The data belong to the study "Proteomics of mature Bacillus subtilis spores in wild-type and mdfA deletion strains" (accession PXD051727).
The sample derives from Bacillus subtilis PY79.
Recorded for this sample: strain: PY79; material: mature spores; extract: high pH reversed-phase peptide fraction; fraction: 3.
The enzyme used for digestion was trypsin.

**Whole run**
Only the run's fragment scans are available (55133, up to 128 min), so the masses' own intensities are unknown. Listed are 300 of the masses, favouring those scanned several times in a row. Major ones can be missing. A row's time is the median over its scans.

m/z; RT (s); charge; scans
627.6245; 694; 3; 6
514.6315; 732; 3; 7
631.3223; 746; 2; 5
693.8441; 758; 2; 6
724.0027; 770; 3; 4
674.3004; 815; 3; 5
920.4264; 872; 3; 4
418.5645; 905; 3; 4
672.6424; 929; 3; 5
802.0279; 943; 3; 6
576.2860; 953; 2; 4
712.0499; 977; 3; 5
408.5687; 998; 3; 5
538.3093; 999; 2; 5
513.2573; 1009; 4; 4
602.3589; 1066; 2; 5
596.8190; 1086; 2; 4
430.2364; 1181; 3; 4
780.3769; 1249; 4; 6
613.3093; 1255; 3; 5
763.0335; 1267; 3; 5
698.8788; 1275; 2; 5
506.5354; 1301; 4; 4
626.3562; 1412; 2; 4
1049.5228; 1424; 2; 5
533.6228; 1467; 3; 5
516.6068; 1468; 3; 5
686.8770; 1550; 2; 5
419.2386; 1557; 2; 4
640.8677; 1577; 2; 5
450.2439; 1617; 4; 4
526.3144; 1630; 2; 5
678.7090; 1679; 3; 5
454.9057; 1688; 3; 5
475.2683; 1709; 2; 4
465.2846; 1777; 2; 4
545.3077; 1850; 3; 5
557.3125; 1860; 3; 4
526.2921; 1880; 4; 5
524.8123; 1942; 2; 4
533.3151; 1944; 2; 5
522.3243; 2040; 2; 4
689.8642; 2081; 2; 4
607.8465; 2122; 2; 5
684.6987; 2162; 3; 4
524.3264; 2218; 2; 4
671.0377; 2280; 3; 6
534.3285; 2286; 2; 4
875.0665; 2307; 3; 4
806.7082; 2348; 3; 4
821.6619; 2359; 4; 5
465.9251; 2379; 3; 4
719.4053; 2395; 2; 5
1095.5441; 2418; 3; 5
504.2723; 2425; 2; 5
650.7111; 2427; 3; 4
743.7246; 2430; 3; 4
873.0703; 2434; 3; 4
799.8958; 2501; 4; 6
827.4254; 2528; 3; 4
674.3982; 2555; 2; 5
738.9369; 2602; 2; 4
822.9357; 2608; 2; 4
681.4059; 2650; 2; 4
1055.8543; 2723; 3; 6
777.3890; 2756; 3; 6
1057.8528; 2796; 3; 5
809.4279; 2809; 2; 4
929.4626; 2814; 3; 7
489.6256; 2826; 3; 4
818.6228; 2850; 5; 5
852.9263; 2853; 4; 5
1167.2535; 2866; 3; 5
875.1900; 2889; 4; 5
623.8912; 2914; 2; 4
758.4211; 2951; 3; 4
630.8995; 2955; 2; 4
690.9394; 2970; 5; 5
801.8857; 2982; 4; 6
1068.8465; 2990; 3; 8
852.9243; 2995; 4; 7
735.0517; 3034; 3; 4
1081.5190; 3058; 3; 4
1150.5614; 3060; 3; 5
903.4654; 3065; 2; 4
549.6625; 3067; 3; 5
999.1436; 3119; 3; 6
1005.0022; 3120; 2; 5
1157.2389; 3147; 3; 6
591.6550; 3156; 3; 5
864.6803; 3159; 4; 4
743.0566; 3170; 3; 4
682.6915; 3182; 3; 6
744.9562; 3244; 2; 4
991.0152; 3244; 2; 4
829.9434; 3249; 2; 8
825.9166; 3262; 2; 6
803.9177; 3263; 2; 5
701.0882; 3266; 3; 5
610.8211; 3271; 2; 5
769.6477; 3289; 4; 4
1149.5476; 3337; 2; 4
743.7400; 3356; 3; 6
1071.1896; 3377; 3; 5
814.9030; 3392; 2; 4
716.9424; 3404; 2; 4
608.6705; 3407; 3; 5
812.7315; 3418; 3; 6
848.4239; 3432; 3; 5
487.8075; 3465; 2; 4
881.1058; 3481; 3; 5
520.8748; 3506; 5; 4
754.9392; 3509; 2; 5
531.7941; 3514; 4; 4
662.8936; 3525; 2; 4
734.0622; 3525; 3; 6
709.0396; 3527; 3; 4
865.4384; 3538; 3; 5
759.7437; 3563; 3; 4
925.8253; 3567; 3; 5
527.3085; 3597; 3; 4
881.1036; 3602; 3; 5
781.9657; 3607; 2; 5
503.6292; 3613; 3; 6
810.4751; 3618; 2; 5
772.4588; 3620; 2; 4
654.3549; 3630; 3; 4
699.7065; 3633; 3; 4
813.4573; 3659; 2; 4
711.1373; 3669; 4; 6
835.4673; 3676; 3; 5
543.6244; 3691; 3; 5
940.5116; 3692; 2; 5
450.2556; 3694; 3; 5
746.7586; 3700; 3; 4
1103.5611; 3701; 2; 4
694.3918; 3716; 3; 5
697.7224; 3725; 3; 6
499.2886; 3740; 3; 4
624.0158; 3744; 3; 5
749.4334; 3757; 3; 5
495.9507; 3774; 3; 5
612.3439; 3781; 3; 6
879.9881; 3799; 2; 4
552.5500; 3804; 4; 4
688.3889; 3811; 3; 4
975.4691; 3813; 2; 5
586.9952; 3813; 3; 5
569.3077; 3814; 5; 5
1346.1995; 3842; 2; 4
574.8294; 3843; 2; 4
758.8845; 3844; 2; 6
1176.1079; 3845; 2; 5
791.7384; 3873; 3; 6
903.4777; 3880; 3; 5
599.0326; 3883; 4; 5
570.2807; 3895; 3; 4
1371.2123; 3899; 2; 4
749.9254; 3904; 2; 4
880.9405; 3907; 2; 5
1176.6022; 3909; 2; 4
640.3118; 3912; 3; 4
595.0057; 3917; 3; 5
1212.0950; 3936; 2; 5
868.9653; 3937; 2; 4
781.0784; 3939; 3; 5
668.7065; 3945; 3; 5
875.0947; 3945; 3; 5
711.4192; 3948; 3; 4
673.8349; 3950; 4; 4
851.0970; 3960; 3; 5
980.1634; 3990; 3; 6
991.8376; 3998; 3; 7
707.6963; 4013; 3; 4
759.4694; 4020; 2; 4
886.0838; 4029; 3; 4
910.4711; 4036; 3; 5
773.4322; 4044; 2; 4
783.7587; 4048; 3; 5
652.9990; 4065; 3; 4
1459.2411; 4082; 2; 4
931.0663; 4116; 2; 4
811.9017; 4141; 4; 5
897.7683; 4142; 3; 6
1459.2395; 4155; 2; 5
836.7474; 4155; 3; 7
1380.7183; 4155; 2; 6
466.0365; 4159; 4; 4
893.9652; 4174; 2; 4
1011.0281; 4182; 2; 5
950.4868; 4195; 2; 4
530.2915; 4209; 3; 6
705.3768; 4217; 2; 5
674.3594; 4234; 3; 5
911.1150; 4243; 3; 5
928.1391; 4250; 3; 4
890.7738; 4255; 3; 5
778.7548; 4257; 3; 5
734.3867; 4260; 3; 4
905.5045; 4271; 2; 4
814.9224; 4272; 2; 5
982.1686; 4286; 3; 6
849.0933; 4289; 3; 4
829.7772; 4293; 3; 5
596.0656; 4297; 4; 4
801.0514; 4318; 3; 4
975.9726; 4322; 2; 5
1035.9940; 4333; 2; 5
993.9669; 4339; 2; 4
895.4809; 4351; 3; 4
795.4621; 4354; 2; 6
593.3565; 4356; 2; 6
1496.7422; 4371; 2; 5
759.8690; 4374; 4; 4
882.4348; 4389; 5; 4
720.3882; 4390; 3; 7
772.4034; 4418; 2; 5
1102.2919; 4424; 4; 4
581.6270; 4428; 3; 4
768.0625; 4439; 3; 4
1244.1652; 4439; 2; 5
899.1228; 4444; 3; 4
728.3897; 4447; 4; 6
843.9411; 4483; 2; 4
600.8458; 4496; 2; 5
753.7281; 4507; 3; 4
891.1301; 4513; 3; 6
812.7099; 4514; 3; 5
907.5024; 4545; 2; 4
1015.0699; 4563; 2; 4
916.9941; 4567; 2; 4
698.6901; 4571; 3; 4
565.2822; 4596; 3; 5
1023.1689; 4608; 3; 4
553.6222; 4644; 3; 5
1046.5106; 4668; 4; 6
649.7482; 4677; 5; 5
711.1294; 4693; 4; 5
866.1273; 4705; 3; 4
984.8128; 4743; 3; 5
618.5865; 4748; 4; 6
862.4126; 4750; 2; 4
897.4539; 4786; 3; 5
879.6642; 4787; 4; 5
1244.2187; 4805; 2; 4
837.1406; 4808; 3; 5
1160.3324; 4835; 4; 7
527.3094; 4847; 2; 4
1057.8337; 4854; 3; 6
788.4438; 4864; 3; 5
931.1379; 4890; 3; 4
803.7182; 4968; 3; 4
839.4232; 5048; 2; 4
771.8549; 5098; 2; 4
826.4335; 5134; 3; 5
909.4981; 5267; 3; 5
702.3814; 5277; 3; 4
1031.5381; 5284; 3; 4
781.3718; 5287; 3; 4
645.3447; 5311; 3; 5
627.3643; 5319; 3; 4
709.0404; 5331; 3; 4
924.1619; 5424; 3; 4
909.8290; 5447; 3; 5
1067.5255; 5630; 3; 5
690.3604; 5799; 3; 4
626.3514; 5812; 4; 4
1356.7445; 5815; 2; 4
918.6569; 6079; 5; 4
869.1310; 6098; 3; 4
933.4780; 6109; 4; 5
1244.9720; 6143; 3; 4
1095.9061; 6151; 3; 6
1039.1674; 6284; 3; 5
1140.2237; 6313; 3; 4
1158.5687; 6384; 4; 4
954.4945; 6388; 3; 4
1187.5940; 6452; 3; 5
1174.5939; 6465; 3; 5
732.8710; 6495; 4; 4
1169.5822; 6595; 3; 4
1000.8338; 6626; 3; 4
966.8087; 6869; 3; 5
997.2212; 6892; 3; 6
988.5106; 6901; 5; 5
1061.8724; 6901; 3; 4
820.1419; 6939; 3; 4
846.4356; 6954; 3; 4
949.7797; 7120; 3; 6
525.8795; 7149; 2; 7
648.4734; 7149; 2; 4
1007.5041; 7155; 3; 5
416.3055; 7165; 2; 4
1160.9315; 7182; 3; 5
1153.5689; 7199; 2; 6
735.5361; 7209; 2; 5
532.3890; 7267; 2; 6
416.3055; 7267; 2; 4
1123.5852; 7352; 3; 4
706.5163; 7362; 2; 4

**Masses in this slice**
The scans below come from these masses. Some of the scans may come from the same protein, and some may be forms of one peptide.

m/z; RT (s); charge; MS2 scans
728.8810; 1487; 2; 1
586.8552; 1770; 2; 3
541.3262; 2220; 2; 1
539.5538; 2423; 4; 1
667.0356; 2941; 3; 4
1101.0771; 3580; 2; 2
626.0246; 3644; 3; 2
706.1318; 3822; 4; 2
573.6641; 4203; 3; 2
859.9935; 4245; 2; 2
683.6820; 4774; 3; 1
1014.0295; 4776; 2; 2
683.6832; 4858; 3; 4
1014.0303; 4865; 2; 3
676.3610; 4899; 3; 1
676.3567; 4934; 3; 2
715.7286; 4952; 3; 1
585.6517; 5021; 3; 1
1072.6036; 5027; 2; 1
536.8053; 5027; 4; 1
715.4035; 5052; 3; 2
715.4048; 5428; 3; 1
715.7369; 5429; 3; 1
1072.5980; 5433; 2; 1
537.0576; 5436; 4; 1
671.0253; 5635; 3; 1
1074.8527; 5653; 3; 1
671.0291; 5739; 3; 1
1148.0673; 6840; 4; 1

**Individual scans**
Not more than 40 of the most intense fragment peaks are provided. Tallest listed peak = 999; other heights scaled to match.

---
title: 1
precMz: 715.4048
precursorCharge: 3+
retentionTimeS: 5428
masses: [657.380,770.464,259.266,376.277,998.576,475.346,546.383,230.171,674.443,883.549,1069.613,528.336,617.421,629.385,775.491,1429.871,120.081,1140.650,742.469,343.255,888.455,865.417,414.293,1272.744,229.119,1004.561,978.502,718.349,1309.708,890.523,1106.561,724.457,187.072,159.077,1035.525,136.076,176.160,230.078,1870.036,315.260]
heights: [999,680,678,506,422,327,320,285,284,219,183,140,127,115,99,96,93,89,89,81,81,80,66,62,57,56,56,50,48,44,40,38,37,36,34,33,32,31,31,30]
Candidates:
1) (tmt)-LANEILDAANN(deam)TGAAVK(tmt) (probable, 95%)
2) (tmt)-LANEILDAAN(deam)NTGAAVK(tmt) (outside chance, 5%)
Too few site-determining ions to place the modification firmly.
Peak labels (best match): 657.380 [b4] | 770.464 [b5] | 376.277 [y1] | 998.576 [b7] | 475.346 [y2] | 546.383 [y3] | 230.171 [whole tag] | 674.443 [y5] | 883.549 [b6] | 1069.613 [b8] | 528.336 [b3] | 617.421 [y4] | 629.385 [a4] | 775.491 [y6] | 1140.650 [b9] | 742.469 [a5] | 343.255 [b1] | 414.293 [b2] | 229.119 [int. LD] | 1004.561 [y8] | 890.523 [y7] | 187.072 [int. DA] | 159.077 [int. TG] | 230.078 [int. NN(deam)] | 315.260 [a1]

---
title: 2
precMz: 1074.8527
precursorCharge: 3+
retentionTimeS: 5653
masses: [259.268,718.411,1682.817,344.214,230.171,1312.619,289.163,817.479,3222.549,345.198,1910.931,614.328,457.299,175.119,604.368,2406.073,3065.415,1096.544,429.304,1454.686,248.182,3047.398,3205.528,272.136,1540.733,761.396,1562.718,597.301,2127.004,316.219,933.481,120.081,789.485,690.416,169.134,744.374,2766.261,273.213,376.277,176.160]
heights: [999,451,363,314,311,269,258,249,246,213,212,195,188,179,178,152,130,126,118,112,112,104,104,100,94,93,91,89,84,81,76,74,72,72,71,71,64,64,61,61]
Candidates: unknown

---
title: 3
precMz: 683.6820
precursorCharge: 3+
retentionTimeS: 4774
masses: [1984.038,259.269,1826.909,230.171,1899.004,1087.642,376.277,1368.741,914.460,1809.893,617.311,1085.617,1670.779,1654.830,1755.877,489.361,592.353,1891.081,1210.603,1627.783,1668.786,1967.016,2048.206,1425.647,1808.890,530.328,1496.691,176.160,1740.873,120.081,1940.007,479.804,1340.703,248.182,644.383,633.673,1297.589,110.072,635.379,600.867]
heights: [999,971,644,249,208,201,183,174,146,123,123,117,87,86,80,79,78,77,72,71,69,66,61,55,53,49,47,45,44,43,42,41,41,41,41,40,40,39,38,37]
Candidates:
1) (tmt)-TGNDAM(ox)EVFEQALK(tmt) with a sodium ion in place of a proton (+21.982 Da); the site is not settled (uncertain, 40%)
Peak labels: 230.171 [whole tag] | 376.277 [y1] | 1368.741 [y10-CH4SO] | 617.311 [b4] | 1085.617 [y7] | 1654.830 [y13-CH4SO] | 489.361 [y2] | 1425.647 [b11-CH4SO] | 1496.691 [b12-CH4SO] | 120.081 [immonium F] | 1297.589 [b10-CH4SO]

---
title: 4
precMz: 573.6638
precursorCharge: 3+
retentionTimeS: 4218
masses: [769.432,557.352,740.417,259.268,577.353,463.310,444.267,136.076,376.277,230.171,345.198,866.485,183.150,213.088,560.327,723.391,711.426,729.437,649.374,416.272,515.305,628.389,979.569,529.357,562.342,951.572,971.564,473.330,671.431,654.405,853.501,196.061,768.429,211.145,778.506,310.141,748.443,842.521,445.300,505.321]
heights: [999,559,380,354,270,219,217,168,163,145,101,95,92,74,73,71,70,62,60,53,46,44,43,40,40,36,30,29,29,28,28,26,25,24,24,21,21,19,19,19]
Candidates:
1) (tmt)-DVLPDPIYNSK(tmt) (secure, 99%)
Peak labels: 769.432 [b5] | 557.352 [b3] | 740.417 [y4] | 577.353 [y3] | 463.310 [y2] | 444.267 [b2] | 136.076 [immonium Y] | 376.277 [y1] | 230.171 [whole tag] | 345.198 [b1] | 866.485 [b6] | 183.150 [int. LP-CO] | 213.088 [int. PD] | 560.327 [y3-NH3] | 723.391 [y4-NH3] | 416.272 [a2] | 979.569 [b7] | 529.357 [a3] | 951.572 [a7] | 654.405 [b4] | 853.501 [y5] | 211.145 [int. LP] | 310.141 [int. PDP] | 445.300 [y2-H2O]

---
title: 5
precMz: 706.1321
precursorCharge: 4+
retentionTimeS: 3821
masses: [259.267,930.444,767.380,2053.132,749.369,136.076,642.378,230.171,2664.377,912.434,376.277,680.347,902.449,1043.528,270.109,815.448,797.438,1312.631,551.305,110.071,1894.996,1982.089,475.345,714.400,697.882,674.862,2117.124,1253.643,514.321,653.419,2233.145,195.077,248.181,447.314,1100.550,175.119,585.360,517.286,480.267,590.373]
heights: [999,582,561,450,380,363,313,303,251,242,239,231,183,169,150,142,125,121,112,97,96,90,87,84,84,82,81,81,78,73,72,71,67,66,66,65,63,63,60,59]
Candidates:
1) (tmt)-GVQAETIYANGEPAHEILNHAK(tmt) as its M+1 isotope (favoured, 70%)
2) (tmt)-GVQAETIYAN(deam)GEPAHEILNHAK(tmt) (outside chance, 15%)
Either deamidation, or the instrument picked a heavier isotope.
Peak labels (best match): 136.076 [immonium Y] | 230.171 [whole tag] | 376.277 [y1] | 815.448 [b6] | 797.438 [b6-H2O] | 110.071 [immonium H] | 714.400 [b5] | 514.321 [b3] | 447.314 [y2] | 585.360 [b4]

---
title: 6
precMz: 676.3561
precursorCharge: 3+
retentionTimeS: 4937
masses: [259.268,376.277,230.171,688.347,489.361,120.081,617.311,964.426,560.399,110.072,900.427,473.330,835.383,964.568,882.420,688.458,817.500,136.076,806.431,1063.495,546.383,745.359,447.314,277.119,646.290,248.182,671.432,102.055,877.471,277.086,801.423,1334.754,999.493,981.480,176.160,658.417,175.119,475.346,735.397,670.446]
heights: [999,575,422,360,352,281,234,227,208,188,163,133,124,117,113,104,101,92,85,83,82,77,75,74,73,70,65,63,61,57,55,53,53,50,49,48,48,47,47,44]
Candidates:
1) (tmt)-TGNDAM(ox)EVFEQALK(tmt) (secure, 99%)
Peak labels: 376.277 [y1] | 230.171 [whole tag] | 688.347 [b5] | 489.361 [y2] | 120.081 [immonium F] | 617.311 [b4] | 964.426 [b7] | 560.399 [y3] | 900.427 [b7-CH4SO] | 835.383 [b6] | 964.568 [y6] | 688.458 [y4] | 817.500 [y5] | 1063.495 [b8] | 277.119 [int. FE] | 671.432 [y4-NH3] | 102.055 [immonium E] | 277.086 [int. M(ox)E] | 999.493 [b8-CH4SO] | 670.446 [y4-H2O]

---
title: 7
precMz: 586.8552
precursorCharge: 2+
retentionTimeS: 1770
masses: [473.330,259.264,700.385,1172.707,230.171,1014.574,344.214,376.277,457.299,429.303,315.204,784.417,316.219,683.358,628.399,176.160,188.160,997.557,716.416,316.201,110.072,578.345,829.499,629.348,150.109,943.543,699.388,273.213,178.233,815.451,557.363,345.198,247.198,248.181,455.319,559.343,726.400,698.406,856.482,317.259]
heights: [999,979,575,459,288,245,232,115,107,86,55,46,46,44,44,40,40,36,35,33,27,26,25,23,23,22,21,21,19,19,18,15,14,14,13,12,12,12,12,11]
Candidates: unassigned

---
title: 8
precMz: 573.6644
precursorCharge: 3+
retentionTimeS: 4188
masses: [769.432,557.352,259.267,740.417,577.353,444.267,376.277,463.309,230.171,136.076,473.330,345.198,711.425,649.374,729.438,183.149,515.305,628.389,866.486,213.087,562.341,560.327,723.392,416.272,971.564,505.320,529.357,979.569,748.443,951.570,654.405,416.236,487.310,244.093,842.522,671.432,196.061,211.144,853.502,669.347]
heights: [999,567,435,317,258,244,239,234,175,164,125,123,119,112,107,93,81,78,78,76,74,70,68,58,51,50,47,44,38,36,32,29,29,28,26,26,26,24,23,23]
Same precursor as scan 4. Recurring here: scan 4's b5, b6, b7, y1, y2, y3, y4 and y5.
Candidates:
1) (tmt)-DVLPDPIYNSK(tmt) (secure, 99%)
Peak labels: 769.432 [b5] | 557.352 [b3] | 740.417 [y4] | 577.353 [y3] | 444.267 [b2] | 376.277 [y1] | 463.309 [y2] | 230.171 [whole tag] | 136.076 [immonium Y] | 345.198 [b1] | 183.149 [int. LP-CO] | 866.486 [b6] | 213.087 [int. PD] | 560.327 [y3-NH3] | 723.392 [y4-NH3] | 416.272 [a2] | 529.357 [a3] | 979.569 [b7] | 951.570 [a7] | 654.405 [b4] | 211.144 [int. LP] | 853.502 [y5]

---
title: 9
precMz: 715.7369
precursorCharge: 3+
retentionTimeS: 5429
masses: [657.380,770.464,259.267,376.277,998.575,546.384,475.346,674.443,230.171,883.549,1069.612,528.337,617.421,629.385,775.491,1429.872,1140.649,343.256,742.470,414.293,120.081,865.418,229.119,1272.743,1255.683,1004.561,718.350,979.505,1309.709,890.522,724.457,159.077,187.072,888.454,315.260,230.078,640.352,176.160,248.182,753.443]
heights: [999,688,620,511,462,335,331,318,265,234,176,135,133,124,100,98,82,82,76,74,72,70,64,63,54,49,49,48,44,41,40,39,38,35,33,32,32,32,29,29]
Candidates:
1) (tmt)-LANEILDAANN(deam)TGAAVK(tmt) as its M+1 isotope (uncertain, 55%)
2) (tmt)-LANEILDAAN(deam)NTGAAVK(tmt) as its M+1 isotope (outside chance, 35%)
Peak labels (best match): 657.380 [b4] | 770.464 [b5] | 376.277 [y1] | 998.575 [b7] | 546.384 [y3] | 475.346 [y2] | 674.443 [y5] | 230.171 [whole tag] | 883.549 [b6] | 1069.612 [b8] | 528.337 [b3] | 617.421 [y4] | 629.385 [a4] | 775.491 [y6] | 1140.649 [b9] | 343.256 [b1] | 742.470 [a5] | 414.293 [b2] | 229.119 [int. LD] | 1004.561 [y8] | 890.522 [y7] | 159.077 [int. TG] | 187.072 [int. DA] | 315.260 [a1] | 230.078 [int. NN(deam)] | 640.352 [b4-NH3] | 753.443 [b5-NH3]

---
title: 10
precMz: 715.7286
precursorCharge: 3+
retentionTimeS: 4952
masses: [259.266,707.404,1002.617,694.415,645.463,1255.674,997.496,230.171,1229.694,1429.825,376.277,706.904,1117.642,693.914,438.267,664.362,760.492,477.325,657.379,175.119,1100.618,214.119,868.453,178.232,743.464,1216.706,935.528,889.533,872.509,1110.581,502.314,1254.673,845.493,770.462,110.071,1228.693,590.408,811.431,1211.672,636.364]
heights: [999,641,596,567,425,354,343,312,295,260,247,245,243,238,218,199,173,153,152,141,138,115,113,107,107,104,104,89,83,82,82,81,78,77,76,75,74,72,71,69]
Candidates:
1) (tmt)-LANEILDAAN(deam)NTGAAVK(tmt) as its M+1 isotope (outside chance, 25%)
2) (tmt)-LANEILDAAN(deam)N(deam)TGAAVK(tmt) (outside chance, 10%)
Either deamidation, or the instrument picked a heavier isotope.
Peak labels (best match): 1255.674 [b10] | 230.171 [whole tag] | 376.277 [y1] | 657.379 [b4] | 889.533 [y7] | 872.509 [y7-NH3] | 770.462 [b5]

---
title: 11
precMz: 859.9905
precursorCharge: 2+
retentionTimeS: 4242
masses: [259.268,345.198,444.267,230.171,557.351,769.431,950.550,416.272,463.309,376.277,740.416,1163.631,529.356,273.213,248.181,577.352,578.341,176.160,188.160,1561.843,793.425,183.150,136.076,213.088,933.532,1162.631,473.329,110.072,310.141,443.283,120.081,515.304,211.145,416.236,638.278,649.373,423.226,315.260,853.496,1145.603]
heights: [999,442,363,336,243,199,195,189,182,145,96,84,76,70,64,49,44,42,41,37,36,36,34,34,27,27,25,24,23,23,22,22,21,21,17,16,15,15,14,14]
The same neutral mass as scan 4, at another charge and at about the same time. The peaks in common include that scan's b2, b3, b5, y1, y2, y3, y4 and y5.
Candidates:
1) (tmt)-DVLPDPIYNSK(tmt) (secure, 99%)
Peak labels: 345.198 [b1] | 444.267 [b2] | 230.171 [whole tag] | 557.351 [b3] | 769.431 [b5] | 950.550 [y6] | 416.272 [a2] | 463.309 [y2] | 376.277 [y1] | 740.416 [y4] | 529.356 [a3] | 577.352 [y3] | 183.150 [int. LP-CO] | 136.076 [immonium Y] | 213.088 [int. PD] | 933.532 [y6-NH3] | 1162.631 [y8] | 310.141 [int. PDP] | 211.145 [int. LP] | 423.226 [int. LPDP] | 853.496 [y5] | 1145.603 [y8-NH3]

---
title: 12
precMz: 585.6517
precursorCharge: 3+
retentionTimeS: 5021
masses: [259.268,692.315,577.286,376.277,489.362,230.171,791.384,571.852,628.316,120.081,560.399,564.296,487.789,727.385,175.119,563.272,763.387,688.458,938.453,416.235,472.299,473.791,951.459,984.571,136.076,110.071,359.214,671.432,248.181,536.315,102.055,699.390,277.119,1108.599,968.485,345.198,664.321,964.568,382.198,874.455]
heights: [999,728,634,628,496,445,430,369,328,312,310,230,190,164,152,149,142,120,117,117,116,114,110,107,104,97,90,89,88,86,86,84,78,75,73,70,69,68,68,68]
Compared with scan 6, this peptide measures about 272.11 Da lighter. The peaks in common include scan 6's y1, y2, y3, y4 and y6. Shifted by that mass: that scan's b4 to 345.198 (b1 here), b5 to 416.235 (b2 here), b6 to 563.272 (b3 here), b7 to 692.315 (b4 here), b8 to 791.384 (b5 here).
Candidates:
1) (tmt)-DAM(ox)EVFEQALK(tmt) (secure, 99%)
Peak labels: 692.315 [b4] | 376.277 [y1] | 489.362 [y2] | 230.171 [whole tag] | 791.384 [b5] | 628.316 [b4-CH4SO] | 120.081 [immonium F] | 560.399 [y3] | 727.385 [b5-CH4SO] | 563.272 [b3] | 763.387 [a5] | 688.458 [y4] | 938.453 [b6] | 416.235 [b2] | 671.432 [y4-NH3] | 102.055 [immonium E] | 277.119 [int. FE] | 345.198 [b1] | 664.321 [a4] | 964.568 [y6] | 874.455 [b6-CH4SO]

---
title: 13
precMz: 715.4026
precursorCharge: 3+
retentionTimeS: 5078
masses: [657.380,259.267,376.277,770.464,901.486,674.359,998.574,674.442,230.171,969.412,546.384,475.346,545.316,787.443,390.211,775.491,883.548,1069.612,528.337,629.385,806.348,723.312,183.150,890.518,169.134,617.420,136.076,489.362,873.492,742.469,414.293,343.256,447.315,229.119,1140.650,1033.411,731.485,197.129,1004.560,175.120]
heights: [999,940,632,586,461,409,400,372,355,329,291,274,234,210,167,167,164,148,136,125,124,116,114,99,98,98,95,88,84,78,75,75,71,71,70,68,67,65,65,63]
Same precursor as scan 1, but 6 min earlier. Recurring here: scan 1's y1, y2, y3, y4, y5, y6, y7 and y8.
Candidates:
1) (tmt)-LANEILDAANN(deam)TGAAVK(tmt) (probable, 95%)
2) (tmt)-LANEILDAAN(deam)NTGAAVK(tmt) (outside chance, 5%)
Too few site-determining ions to place the modification firmly.
Peak labels (best match): 657.380 [b4] | 376.277 [y1] | 770.464 [b5] | 901.486 [y16²⁺] | 998.574 [b7] | 674.442 [y5] | 230.171 [whole tag] | 546.384 [y3] | 475.346 [y2] | 775.491 [y6] | 883.548 [b6] | 1069.612 [b8] | 528.337 [b3] | 629.385 [a4] | 890.518 [y7] | 617.420 [y4] | 873.492 [y7-NH3] | 742.469 [a5] | 414.293 [b2] | 343.256 [b1] | 229.119 [int. LD] | 1140.650 [b9] | 1004.560 [y8]

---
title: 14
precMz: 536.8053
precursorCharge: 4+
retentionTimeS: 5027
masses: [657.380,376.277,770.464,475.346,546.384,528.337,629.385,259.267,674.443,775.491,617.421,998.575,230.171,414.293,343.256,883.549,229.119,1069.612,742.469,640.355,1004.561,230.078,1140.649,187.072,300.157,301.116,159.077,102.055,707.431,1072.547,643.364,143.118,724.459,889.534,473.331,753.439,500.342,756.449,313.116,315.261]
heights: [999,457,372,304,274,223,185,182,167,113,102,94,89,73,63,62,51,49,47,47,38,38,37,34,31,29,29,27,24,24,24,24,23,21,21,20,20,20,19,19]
Same neutral mass as scan 1, at another charge, but 7 min earlier. A modification may sit on another residue here, which would move the fragments between the two sites. The peaks in common include that scan's b9, y1, y2, y3, y4, y5, y6 and y8.
Candidates:
1) (tmt)-LANEILDAAN(deam)NTGAAVK(tmt) (probable, 85%)
2) (tmt)-LANEILDAANN(deam)TGAAVK(tmt) (outside chance, 10%)
Too few site-determining ions to place the modification firmly.
Peak labels (best match): 657.380 [b4] | 376.277 [y1] | 770.464 [b5] | 475.346 [y2] | 546.384 [y3] | 528.337 [b3] | 629.385 [a4] | 674.443 [y5] | 775.491 [y6] | 617.421 [y4] | 998.575 [b7] | 230.171 [whole tag] | 414.293 [b2] | 343.256 [b1] | 883.549 [b6] | 229.119 [int. LD] | 1069.612 [b8] | 742.469 [a5] | 640.355 [b4-NH3] | 1004.561 [y8] | 230.078 [int. N(deam)N] | 1140.649 [b9] | 187.072 [int. DA] | 300.157 [int. LDA] | 301.116 [int. AN(deam)N] | 159.077 [int. TG] | 102.055 [immonium E] | 889.534 [y7] | 753.439 [b5-NH3] | 500.342 [a3] | 315.261 [a1]

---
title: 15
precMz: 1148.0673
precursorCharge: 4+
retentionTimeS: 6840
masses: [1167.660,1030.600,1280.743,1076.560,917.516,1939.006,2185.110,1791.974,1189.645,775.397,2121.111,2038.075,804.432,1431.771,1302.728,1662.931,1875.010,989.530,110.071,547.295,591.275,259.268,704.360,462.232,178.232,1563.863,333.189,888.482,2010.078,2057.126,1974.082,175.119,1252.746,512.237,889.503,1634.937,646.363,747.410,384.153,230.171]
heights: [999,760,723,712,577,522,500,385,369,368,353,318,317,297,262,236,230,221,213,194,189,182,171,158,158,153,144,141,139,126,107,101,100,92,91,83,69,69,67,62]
Candidates: unidentified

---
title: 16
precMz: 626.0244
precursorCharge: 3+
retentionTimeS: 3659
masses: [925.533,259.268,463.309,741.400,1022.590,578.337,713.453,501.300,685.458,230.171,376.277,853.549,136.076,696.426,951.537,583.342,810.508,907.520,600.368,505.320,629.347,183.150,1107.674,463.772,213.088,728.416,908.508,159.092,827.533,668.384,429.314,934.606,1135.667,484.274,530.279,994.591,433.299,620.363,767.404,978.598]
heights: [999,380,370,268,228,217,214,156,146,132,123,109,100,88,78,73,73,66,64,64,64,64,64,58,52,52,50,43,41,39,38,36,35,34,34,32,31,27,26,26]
Candidates:
1) (tmt)-RDVLPDPIYN(deam)SK(tmt) (secure, 99%)
Peak labels: 925.533 [b6] | 463.309 [y2] | 741.400 [y4] | 1022.590 [b7] | 578.337 [y3] | 713.453 [b4] | 501.300 [b2] | 685.458 [a4] | 230.171 [whole tag] | 376.277 [y1] | 136.076 [immonium Y] | 696.426 [b4-NH3] | 951.537 [y6] | 583.342 [b3-NH3] | 810.508 [b5] | 907.520 [b6-H2O] | 600.368 [b3] | 1107.674 [a8] | 213.088 [int. PD] | 908.508 [b6-NH3] | 1135.667 [b8] | 484.274 [b2-NH3] | 994.591 [a7]

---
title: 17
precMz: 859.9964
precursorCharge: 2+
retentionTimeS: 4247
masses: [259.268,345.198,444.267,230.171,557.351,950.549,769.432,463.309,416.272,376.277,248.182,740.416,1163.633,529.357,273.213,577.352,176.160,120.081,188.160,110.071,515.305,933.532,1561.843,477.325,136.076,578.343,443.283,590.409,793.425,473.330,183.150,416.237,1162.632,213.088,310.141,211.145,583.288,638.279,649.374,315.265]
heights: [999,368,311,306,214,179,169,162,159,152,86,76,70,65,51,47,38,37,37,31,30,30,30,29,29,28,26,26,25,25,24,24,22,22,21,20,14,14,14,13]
Same neutral mass as scan 8, in a different charge state. The peaks in common include that scan's b1, b2, b3, b5, y1, y2, y3 and y4.
Candidates:
1) (tmt)-DVLPDPIYNSK(tmt) (probable, 90%)
Peak labels: 345.198 [b1] | 444.267 [b2] | 230.171 [whole tag] | 557.351 [b3] | 950.549 [y6] | 769.432 [b5] | 463.309 [y2] | 416.272 [a2] | 376.277 [y1] | 740.416 [y4] | 529.357 [a3] | 577.352 [y3] | 933.532 [y6-NH3] | 136.076 [immonium Y] | 183.150 [int. LP-CO] | 1162.632 [y8] | 213.088 [int. PD] | 310.141 [int. PDP] | 211.145 [int. LP]

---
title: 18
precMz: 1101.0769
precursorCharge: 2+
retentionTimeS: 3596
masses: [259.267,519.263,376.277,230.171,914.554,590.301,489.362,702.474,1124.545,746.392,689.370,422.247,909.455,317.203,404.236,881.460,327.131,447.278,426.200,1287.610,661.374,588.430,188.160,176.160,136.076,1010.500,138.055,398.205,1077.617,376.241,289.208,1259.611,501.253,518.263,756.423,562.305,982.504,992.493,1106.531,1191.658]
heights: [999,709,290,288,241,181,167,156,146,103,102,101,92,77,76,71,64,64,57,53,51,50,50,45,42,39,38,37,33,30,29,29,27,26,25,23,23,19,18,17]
Candidates: not identified

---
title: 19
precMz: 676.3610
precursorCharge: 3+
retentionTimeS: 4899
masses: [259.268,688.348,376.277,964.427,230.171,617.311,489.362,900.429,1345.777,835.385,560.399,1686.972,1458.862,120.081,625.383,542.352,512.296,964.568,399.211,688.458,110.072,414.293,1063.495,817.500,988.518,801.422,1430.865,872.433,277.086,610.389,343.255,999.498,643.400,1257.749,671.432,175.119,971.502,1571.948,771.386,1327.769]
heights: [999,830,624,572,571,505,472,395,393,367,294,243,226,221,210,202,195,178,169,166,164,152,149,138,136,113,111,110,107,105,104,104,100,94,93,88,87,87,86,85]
The same precursor as scan 6. Recurring here: that scan's b7, b8, y1, y2, y3, y4, y5 and y6.
Candidates:
1) (tmt)-TGNDAM(ox)EVFEQALK(tmt) (probable, 90%)
Peak labels: 688.348 [b5] | 376.277 [y1] | 964.427 [b7] | 230.171 [whole tag] | 617.311 [b4] | 489.362 [y2] | 900.429 [b7-CH4SO] | 835.385 [b6] | 560.399 [y3] | 120.081 [immonium F] | 964.568 [y6] | 688.458 [y4] | 1063.495 [b8] | 817.500 [y5] | 277.086 [int. M(ox)E] | 999.498 [b8-CH4SO] | 671.432 [y4-NH3] | 771.386 [b6-CH4SO]

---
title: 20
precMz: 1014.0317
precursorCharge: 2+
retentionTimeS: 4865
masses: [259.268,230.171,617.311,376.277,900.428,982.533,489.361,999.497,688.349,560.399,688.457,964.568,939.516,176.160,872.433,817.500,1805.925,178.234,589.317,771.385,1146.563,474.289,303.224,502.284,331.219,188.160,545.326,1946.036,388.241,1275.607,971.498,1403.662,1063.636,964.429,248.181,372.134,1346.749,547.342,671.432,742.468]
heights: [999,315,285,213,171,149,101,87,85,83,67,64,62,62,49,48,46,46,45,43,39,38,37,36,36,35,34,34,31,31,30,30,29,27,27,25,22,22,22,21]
The same neutral mass as scan 6, at another charge. The peaks in common include scan 6's b5, b7, y1, y2, y3, y4, y5 and y6.
Candidates:
1) (tmt)-TGNDAM(ox)EVFEQALK(tmt) (secure, 99%)
Peak labels: 230.171 [whole tag] | 617.311 [b4] | 376.277 [y1] | 900.428 [b7-CH4SO] | 489.361 [y2] | 999.497 [b8-CH4SO] | 688.349 [b5] | 560.399 [y3] | 688.457 [y4] | 964.568 [y6] | 817.500 [y5] | 589.317 [a4] | 771.385 [b6-CH4SO] | 1146.563 [b9-CH4SO] | 474.289 [a3] | 303.224 [a1] | 502.284 [b3] | 331.219 [b1] | 388.241 [b2] | 1275.607 [b10-CH4SO] | 1403.662 [b11-CH4SO] | 1063.636 [y7] | 964.429 [b7] | 1346.749 [y10-CH4SO] | 671.432 [y4-NH3]

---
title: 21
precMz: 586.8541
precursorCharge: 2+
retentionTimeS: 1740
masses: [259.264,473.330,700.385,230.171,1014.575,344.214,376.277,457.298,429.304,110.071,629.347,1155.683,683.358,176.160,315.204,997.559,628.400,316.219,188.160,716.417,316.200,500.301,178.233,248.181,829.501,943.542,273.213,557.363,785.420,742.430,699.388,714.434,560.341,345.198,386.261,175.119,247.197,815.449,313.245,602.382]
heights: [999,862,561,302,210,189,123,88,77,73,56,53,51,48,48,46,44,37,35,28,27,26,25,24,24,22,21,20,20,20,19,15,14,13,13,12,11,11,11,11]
Candidates:
1) (tmt)-NAGEVPK(tmt) (outside chance, 30%)
Peak labels: 473.330 [y2] | 700.385 [b5] | 230.171 [whole tag] | 344.214 [b1] | 376.277 [y1] | 683.358 [b5-NH3] | 316.219 [a1] | 829.501 [y6]

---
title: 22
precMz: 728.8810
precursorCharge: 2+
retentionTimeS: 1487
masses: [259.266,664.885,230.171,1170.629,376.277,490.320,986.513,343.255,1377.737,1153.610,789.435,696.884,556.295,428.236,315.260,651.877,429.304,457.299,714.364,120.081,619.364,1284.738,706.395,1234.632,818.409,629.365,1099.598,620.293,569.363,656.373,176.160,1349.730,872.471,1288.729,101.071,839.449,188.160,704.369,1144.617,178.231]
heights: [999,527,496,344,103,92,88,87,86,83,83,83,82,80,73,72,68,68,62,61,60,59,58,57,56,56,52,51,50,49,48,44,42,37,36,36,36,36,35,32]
Candidates:
1) (tmt)-LNM(ox)M(ox)SENK(tmt) (probable, 90%)
Peak labels: 230.171 [whole tag] | 376.277 [y1] | 490.320 [y2] | 343.255 [b1] | 789.435 [y5-CH4SO] | 696.884 [prec-CH4SO²⁺] | 315.260 [a1] | 429.304 [a2] | 457.299 [b2] | 619.364 [y3] | 706.395 [y4]

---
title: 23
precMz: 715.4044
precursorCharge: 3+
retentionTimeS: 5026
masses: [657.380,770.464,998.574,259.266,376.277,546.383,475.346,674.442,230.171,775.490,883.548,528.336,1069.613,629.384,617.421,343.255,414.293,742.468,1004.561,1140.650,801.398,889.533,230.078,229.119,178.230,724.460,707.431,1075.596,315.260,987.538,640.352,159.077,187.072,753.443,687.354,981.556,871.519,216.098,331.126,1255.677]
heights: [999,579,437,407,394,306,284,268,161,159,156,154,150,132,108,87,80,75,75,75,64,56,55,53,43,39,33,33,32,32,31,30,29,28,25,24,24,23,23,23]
Same neutral mass as scan 14, in a different charge state and at about the same time. Shared peaks include scan 14's y1, y2, y3, y4, y5, y6, y7 and y8.
Candidates:
1) (tmt)-LANEILDAAN(deam)NTGAAVK(tmt) (secure, 99%)
Peak labels: 657.380 [b4] | 770.464 [b5] | 998.574 [b7] | 376.277 [y1] | 546.383 [y3] | 475.346 [y2] | 674.442 [y5] | 230.171 [whole tag] | 775.490 [y6] | 883.548 [b6] | 528.336 [b3] | 1069.613 [b8] | 629.384 [a4] | 617.421 [y4] | 343.255 [b1] | 414.293 [b2] | 742.468 [a5] | 1004.561 [y8] | 1140.650 [b9] | 889.533 [y7] | 230.078 [int. N(deam)N] | 229.119 [int. LD] | 1075.596 [y9] | 315.260 [a1] | 987.538 [y8-NH3] | 640.352 [b4-NH3] | 159.077 [int. TG] | 187.072 [int. DA] | 753.443 [b5-NH3] | 981.556 [b7-NH3] | 871.519 [y7-H2O] | 216.098 [int. NT] | 331.126 [int. N(deam)NT] | 1255.677 [b10]

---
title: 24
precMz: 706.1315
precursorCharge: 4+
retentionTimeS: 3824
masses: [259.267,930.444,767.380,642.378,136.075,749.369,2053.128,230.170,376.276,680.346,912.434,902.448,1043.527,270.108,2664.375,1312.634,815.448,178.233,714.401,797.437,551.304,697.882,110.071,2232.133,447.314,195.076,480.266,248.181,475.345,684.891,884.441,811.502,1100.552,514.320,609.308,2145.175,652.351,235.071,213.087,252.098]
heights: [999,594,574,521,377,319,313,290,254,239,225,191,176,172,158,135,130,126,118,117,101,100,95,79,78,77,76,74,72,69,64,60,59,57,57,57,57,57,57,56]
Candidates:
1) (tmt)-GVQAETIYANGEPAHEILNHAK(tmt) as its M+1 isotope (favoured, 80%)
2) (tmt)-GVQAETIYAN(deam)GEPAHEILNHAK(tmt) (outside chance, 10%)
Either deamidation, or the instrument picked a heavier isotope.
Peak labels (best match): 136.075 [immonium Y] | 230.170 [whole tag] | 376.276 [y1] | 815.448 [b6] | 714.401 [b5] | 797.437 [b6-H2O] | 110.071 [immonium H] | 447.314 [y2] | 884.441 [b15²⁺] | 811.502 [y5] | 514.320 [b3]

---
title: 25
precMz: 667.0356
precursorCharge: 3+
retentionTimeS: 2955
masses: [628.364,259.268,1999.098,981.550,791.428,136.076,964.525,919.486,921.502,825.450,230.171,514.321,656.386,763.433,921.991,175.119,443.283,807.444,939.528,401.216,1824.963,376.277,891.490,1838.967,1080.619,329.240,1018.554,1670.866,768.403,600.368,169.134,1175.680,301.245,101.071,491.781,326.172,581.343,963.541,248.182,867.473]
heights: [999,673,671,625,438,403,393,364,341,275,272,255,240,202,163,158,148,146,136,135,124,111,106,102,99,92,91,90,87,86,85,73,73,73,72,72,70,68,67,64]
Candidates:
1) (tmt)-VGGANYQVPVEVRPER (secure, 99%)
Peak labels: 628.364 [b5] | 1999.098 [prec] | 981.550 [y8] | 791.428 [b6] | 136.076 [immonium Y] | 964.525 [y8-NH3] | 919.486 [b7] | 230.171 [whole tag] | 514.321 [b4] | 656.386 [y5] | 763.433 [a6] | 175.119 [y1] | 443.283 [b3] | 401.216 [y3] | 891.490 [a7] | 1080.619 [y9] | 329.240 [b1] | 1018.554 [b8] | 1670.866 [y15] | 768.403 [y6-NH3] | 600.368 [a5] | 301.245 [a1] | 101.071 [immonium Q] | 326.172 [int. PVE] | 581.343 [int. PVEVR] | 963.541 [y8-H2O] | 867.473 [y7-NH3]

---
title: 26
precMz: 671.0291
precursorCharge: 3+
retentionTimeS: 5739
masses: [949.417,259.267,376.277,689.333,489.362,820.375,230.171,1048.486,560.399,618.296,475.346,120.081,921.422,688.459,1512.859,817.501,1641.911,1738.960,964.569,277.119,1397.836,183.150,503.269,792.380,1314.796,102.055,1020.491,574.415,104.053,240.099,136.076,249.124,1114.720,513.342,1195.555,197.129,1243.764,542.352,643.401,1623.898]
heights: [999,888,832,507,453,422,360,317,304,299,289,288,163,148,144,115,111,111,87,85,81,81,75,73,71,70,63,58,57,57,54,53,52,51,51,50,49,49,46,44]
Relative to scan 6, the neutral mass is about 15.98 Da lighter. The peaks in common include that scan's y1, y2, y3, y4, y5 and y6.
Candidates:
1) (tmt)-TGNDAMEVFEQALK(tmt) (probable, 90%)
Peak labels: 376.277 [y1] | 489.362 [y2] | 230.171 [whole tag] | 560.399 [y3] | 120.081 [immonium F] | 688.459 [y4] | 817.501 [y5] | 964.569 [y6] | 102.055 [immonium E] | 104.053 [immonium M]

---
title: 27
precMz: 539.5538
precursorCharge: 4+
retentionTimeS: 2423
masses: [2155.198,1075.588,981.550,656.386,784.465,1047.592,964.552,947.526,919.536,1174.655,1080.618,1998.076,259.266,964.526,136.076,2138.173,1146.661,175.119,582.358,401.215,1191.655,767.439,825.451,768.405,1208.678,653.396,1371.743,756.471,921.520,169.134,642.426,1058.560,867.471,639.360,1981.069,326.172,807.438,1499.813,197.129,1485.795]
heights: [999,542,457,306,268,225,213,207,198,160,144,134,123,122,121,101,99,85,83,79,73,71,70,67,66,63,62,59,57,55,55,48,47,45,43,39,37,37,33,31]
Compared with scan 25, this peptide measures about 156.10 Da heavier. Recurring here: scan 25's y1, y3, y5, y8 and y9. Shifted by that mass: that scan's b5 to 784.465 (b6 here), b6 to 947.526 (b7 here), b7 to 1075.588 (b8 here), b8 to 1174.655 (b9 here).
Candidates:
1) (tmt)-RVGGANYQVPVEVRPER (secure, 99%)
Peak labels: 2155.198 [prec] | 1075.588 [b8] | 981.550 [y8] | 656.386 [y5] | 784.465 [b6] | 1047.592 [a8] | 947.526 [b7] | 919.536 [a7] | 1174.655 [b9] | 1080.618 [y9] | 964.526 [y8-NH3] | 136.076 [immonium Y] | 1146.661 [a9] | 175.119 [y1] | 582.358 [b4-NH3] | 401.215 [y3] | 1191.655 [y10-NH3] | 767.439 [b6-NH3] | 768.405 [y6-NH3] | 1208.678 [y10] | 653.396 [b5-NH3] | 1371.743 [y11] | 756.471 [a6] | 169.134 [int. VP-CO] | 1058.560 [b8-NH3] | 867.471 [y7-NH3] | 639.360 [y5-NH3] | 326.172 [int. PVE] | 1499.813 [b12] | 197.129 [int. VP] | 1485.795 [y12]

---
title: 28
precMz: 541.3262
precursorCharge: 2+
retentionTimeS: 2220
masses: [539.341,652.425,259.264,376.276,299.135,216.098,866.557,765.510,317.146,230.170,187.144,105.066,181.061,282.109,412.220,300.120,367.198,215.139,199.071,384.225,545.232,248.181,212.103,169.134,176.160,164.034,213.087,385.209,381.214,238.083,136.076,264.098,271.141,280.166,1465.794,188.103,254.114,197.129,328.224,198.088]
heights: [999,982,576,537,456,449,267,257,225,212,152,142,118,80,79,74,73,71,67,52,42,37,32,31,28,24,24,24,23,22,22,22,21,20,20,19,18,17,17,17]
Candidates:
1) SQTILYK(tmt) (secure, 99%)
Peak labels: 539.341 [y2] | 652.425 [y3] | 376.276 [y1] | 299.135 [b3-H2O] | 216.098 [b2] | 866.557 [y5] | 765.510 [y4] | 317.146 [b3] | 230.170 [whole tag] | 187.144 [int. TI-CO] | 412.220 [b4-H2O] | 300.120 [b3-NH3] | 215.139 [int. TI] | 199.071 [b2-NH3] | 136.076 [immonium Y] | 188.103 [a2] | 197.129 [int. TI-H2O] | 328.224 [int. TIL] | 198.088 [b2-H2O]

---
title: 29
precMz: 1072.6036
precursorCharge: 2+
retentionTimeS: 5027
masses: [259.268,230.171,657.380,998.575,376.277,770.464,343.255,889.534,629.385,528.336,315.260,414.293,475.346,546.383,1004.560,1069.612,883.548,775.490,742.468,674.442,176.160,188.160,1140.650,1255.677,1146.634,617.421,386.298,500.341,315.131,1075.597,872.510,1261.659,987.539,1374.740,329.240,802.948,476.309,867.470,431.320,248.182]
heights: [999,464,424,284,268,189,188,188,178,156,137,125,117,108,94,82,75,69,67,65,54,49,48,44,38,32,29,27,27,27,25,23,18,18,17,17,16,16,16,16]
The same neutral mass as scan 1, in a different charge state, but 7 min earlier. A modification may sit on another residue here, which would move the fragments between the two sites. Recurring here: that scan's b9, y1, y2, y3, y4, y5, y6 and y8.
Candidates:
1) (tmt)-LANEILDAAN(deam)NTGAAVK(tmt) (secure, 99%)
Peak labels: 230.171 [whole tag] | 657.380 [b4] | 998.575 [b7] | 376.277 [y1] | 770.464 [b5] | 343.255 [b1] | 889.534 [y7] | 629.385 [a4] | 528.336 [b3] | 315.260 [a1] | 414.293 [b2] | 475.346 [y2] | 546.383 [y3] | 1004.560 [y8] | 1069.612 [b8] | 883.548 [b6] | 775.490 [y6] | 742.468 [a5] | 674.442 [y5] | 1140.650 [b9] | 1255.677 [b10] | 1146.634 [y10] | 617.421 [y4] | 386.298 [a2] | 500.341 [a3] | 315.131 [int. ANE] | 1075.597 [y9] | 872.510 [y7-NH3] | 1261.659 [y11] | 987.539 [y8-NH3] | 1374.740 [y12]

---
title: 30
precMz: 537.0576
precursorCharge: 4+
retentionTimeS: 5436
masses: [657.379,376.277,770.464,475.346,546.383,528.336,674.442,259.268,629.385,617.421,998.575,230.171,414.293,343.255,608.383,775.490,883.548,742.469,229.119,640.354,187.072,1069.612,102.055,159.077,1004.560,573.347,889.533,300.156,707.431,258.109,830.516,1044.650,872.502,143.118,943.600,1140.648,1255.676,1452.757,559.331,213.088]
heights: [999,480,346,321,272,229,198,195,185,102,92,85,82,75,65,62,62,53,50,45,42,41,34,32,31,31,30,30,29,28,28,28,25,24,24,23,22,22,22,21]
Candidates:
1) (tmt)-LANEILDAAN(deam)NTGAAVK(tmt) as its M+1 isotope (probable, 85%)
Peak labels: 657.379 [b4] | 376.277 [y1] | 770.464 [b5] | 475.346 [y2] | 546.383 [y3] | 528.336 [b3] | 674.442 [y5] | 629.385 [a4] | 617.421 [y4] | 998.575 [b7] | 230.171 [whole tag] | 414.293 [b2] | 343.255 [b1] | 775.490 [y6] | 883.548 [b6] | 742.469 [a5] | 229.119 [int. LD] | 640.354 [b4-NH3] | 187.072 [int. DA] | 1069.612 [b8] | 102.055 [immonium E] | 159.077 [int. TG] | 1004.560 [y8] | 889.533 [y7] | 300.156 [int. LDA] | 258.109 [int. DAA] | 872.502 [y7-NH3] | 1140.648 [b9] | 1255.676 [b10] | 1452.757 [b12-H2O]

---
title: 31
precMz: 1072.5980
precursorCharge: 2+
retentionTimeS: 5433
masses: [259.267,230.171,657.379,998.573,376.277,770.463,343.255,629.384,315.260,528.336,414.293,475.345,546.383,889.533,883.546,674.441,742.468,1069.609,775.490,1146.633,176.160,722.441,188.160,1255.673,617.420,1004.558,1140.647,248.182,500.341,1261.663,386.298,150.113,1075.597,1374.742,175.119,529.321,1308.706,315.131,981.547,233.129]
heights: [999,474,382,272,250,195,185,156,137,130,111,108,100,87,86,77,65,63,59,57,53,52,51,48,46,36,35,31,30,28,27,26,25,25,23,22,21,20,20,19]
The same neutral mass as scan 13, in a different charge state, but 6 min later. A modification may sit on another residue here, which would move the fragments between the two sites. Shared peaks include scan 13's b9, y1, y2, y3, y4, y5, y6 and y8.
Candidates:
1) (tmt)-LANEILDAAN(deam)NTGAAVK(tmt) (secure, 99%)
Peak labels: 230.171 [whole tag] | 657.379 [b4] | 998.573 [b7] | 376.277 [y1] | 770.463 [b5] | 343.255 [b1] | 629.384 [a4] | 315.260 [a1] | 528.336 [b3] | 414.293 [b2] | 475.345 [y2] | 546.383 [y3] | 889.533 [y7] | 883.546 [b6] | 674.441 [y5] | 742.468 [a5] | 1069.609 [b8] | 775.490 [y6] | 1146.633 [y10] | 1255.673 [b10] | 617.420 [y4] | 1004.558 [y8] | 1140.647 [b9] | 500.341 [a3] | 1261.663 [y11] | 386.298 [a2] | 1075.597 [y9] | 1374.742 [y12] | 315.131 [int. ANE] | 981.547 [b7-NH3]

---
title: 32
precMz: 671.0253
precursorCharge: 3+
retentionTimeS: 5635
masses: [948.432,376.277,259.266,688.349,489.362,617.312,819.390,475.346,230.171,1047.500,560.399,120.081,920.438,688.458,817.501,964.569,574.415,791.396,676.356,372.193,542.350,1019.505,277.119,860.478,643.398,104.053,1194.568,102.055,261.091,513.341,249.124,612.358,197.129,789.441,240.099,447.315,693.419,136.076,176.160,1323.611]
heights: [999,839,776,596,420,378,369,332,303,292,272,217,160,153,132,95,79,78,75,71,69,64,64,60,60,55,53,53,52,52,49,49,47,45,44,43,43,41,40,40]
The same precursor as scan 26, but 2 min earlier. The peaks in common include scan 26's y1, y2, y3, y4, y5 and y6.
Candidates:
1) (tmt)-TGNDAMEVFEQALK(tmt) (secure, 99%)
Peak labels: 948.432 [b7] | 376.277 [y1] | 688.349 [b5] | 489.362 [y2] | 617.312 [b4] | 819.390 [b6] | 230.171 [whole tag] | 1047.500 [b8] | 560.399 [y3] | 120.081 [immonium F] | 920.438 [a7] | 688.458 [y4] | 817.501 [y5] | 964.569 [y6] | 791.396 [a6] | 1019.505 [a8] | 277.119 [int. FE] | 104.053 [immonium M] | 1194.568 [b9] | 102.055 [immonium E] | 261.091 [int. ME] | 249.124 [int. FE-CO] | 1323.611 [b10]

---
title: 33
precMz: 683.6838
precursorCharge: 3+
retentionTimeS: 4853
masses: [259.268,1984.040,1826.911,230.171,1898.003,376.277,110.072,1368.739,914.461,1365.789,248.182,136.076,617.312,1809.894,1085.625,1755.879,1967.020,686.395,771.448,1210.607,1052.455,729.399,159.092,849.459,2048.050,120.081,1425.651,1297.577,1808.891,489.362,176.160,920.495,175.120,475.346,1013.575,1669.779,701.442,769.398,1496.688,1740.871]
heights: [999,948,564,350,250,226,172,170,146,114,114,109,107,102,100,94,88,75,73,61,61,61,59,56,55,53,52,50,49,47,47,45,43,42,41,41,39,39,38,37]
Candidates:
1) (tmt)-TGNDAM(ox)EVFEQALK(tmt), carrying a sodium ion in place of a proton (+21.982 Da) at an undetermined site (uncertain, 40%)
Peak labels: 230.171 [whole tag] | 376.277 [y1] | 1368.739 [y10-CH4SO] | 617.312 [b4] | 1085.625 [y7] | 120.081 [immonium F] | 1425.651 [b11-CH4SO] | 489.362 [y2] | 1496.688 [b12-CH4SO]

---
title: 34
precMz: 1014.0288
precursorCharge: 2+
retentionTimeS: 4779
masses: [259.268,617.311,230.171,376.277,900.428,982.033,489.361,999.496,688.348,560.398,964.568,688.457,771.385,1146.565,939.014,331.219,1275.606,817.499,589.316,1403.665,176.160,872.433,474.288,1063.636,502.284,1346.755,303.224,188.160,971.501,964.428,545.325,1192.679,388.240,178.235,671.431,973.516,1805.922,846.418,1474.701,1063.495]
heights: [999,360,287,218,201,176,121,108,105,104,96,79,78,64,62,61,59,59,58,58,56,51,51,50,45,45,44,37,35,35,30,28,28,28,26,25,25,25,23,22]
Same neutral mass as scan 6, in a different charge state, but 3 min earlier. The peaks in common include that scan's b7, b8, y1, y2, y3, y4, y5 and y6.
Candidates:
1) (tmt)-TGNDAM(ox)EVFEQALK(tmt) (secure, 99%)
Peak labels: 617.311 [b4] | 230.171 [whole tag] | 376.277 [y1] | 900.428 [b7-CH4SO] | 982.033 [prec-CH4SO²⁺] | 489.361 [y2] | 999.496 [b8-CH4SO] | 688.348 [b5] | 560.398 [y3] | 964.568 [y6] | 688.457 [y4] | 771.385 [b6-CH4SO] | 1146.565 [b9-CH4SO] | 331.219 [b1] | 1275.606 [b10-CH4SO] | 817.499 [y5] | 589.316 [a4] | 1403.665 [b11-CH4SO] | 474.288 [a3] | 1063.636 [y7] | 502.284 [b3] | 1346.755 [y10-CH4SO] | 303.224 [a1] | 964.428 [b7] | 1192.679 [y8] | 388.240 [b2] | 671.431 [y4-NH3] | 1474.701 [b12-CH4SO] | 1063.495 [b8]

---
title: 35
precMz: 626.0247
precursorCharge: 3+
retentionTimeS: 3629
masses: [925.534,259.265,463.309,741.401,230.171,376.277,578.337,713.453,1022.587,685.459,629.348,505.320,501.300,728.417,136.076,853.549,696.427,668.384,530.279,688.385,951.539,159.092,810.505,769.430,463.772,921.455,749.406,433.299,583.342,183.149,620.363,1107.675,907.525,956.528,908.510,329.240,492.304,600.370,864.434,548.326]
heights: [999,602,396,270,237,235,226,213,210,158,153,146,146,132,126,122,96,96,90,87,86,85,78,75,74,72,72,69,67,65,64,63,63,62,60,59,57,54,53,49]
The same precursor as scan 16. Shared peaks include that scan's b5, b6, b7, y1, y2, y3, y4 and y6.
Candidates:
1) (tmt)-RDVLPDPIYN(deam)SK(tmt) (secure, 99%)
Peak labels: 925.534 [b6] | 463.309 [y2] | 741.401 [y4] | 230.171 [whole tag] | 376.277 [y1] | 578.337 [y3] | 713.453 [b4] | 1022.587 [b7] | 685.459 [a4] | 501.300 [b2] | 136.076 [immonium Y] | 696.427 [b4-NH3] | 688.385 [y10²⁺] | 951.539 [y6] | 810.505 [b5] | 583.342 [b3-NH3] | 907.525 [b6-H2O] | 908.510 [b6-NH3] | 600.370 [b3]

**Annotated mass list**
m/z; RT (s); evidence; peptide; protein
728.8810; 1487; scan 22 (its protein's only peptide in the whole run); (tmt)-LNM(ox)M(ox)SENK(tmt); ysmA (rests on one peptide)
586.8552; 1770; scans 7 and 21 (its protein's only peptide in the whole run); (tmt)-NAGEVPK(tmt) (only a guess); Uncharacterized protein (A0AC61YZB4), if the peptide is right (rests on one peptide)
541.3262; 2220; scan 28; SQTILYK(tmt); rpsG
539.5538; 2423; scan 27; (tmt)-RVGGANYQVPVEVRPER; rpsG
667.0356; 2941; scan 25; (tmt)-VGGANYQVPVEVRPER; rpsG
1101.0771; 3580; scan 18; unlabelled; -
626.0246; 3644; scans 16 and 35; (tmt)-RDVLPDPIYN(deam)SK(tmt); rpsG
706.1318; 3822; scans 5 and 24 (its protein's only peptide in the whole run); (tmt)-GVQAETIYANGEPAHEILNHAK(tmt) as its M+1 isotope (uncertain); yxiE (rests on one peptide)
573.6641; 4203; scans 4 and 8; (tmt)-DVLPDPIYNSK(tmt); rpsG
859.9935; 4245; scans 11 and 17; (tmt)-DVLPDPIYNSK(tmt); rpsG
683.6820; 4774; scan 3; (tmt)-TGNDAM(ox)EVFEQALK(tmt) and a sodium ion in place of a proton (+21.982 Da), position not fixed by the fragments (only a guess); rpsG, if the peptide is right
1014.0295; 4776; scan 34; (tmt)-TGNDAM(ox)EVFEQALK(tmt); rpsG
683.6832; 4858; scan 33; (tmt)-TGNDAM(ox)EVFEQALK(tmt) plus a sodium ion in place of a proton (+21.982 Da), site not determined (only a guess); rpsG, if the peptide is right
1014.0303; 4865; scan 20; (tmt)-TGNDAM(ox)EVFEQALK(tmt); rpsG
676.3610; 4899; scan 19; (tmt)-TGNDAM(ox)EVFEQALK(tmt); rpsG
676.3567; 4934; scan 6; (tmt)-TGNDAM(ox)EVFEQALK(tmt); rpsG
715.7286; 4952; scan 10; (tmt)-LANEILDAAN(deam)NTGAAVK(tmt) as its M+1 isotope (only a guess); rpsG, if the peptide is right
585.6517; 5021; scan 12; (tmt)-DAM(ox)EVFEQALK(tmt); rpsG
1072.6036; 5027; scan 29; (tmt)-LANEILDAAN(deam)NTGAAVK(tmt); rpsG
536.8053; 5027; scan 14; (tmt)-LANEILDAAN(deam)NTGAAVK(tmt) (site uncertain); rpsG
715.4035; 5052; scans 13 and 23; (tmt)-LANEILDAAN(deam)NTGAAVK(tmt); rpsG
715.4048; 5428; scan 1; (tmt)-LANEILDAANN(deam)TGAAVK(tmt) (site uncertain); rpsG
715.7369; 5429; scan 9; (tmt)-LANEILDAANN(deam)TGAAVK(tmt) as its M+1 isotope (uncertain); rpsG
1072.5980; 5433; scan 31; (tmt)-LANEILDAAN(deam)NTGAAVK(tmt); rpsG
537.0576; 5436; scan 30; (tmt)-LANEILDAAN(deam)NTGAAVK(tmt) as its M+1 isotope; rpsG
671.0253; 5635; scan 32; (tmt)-TGNDAMEVFEQALK(tmt); rpsG
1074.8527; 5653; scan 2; unlabelled; -
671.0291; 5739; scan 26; (tmt)-TGNDAMEVFEQALK(tmt); rpsG
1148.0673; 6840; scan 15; unlabelled; -

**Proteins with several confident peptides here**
- Scans 1, 4, 6, 8, 9, 11, 12, 13, 14, 16, 17, 19, 20, 23, 25, 26, 27, 28, 29, 30, 31, 32, 34 and 35: 8 peptides of Small ribosomal subunit protein uS7 (rpsG, P21469). These scans cover residues 10-21, 39-45, 54-67, 79-95 and 120-136 of its 156 residues. Scans 3, 10 and 33 may belong here too.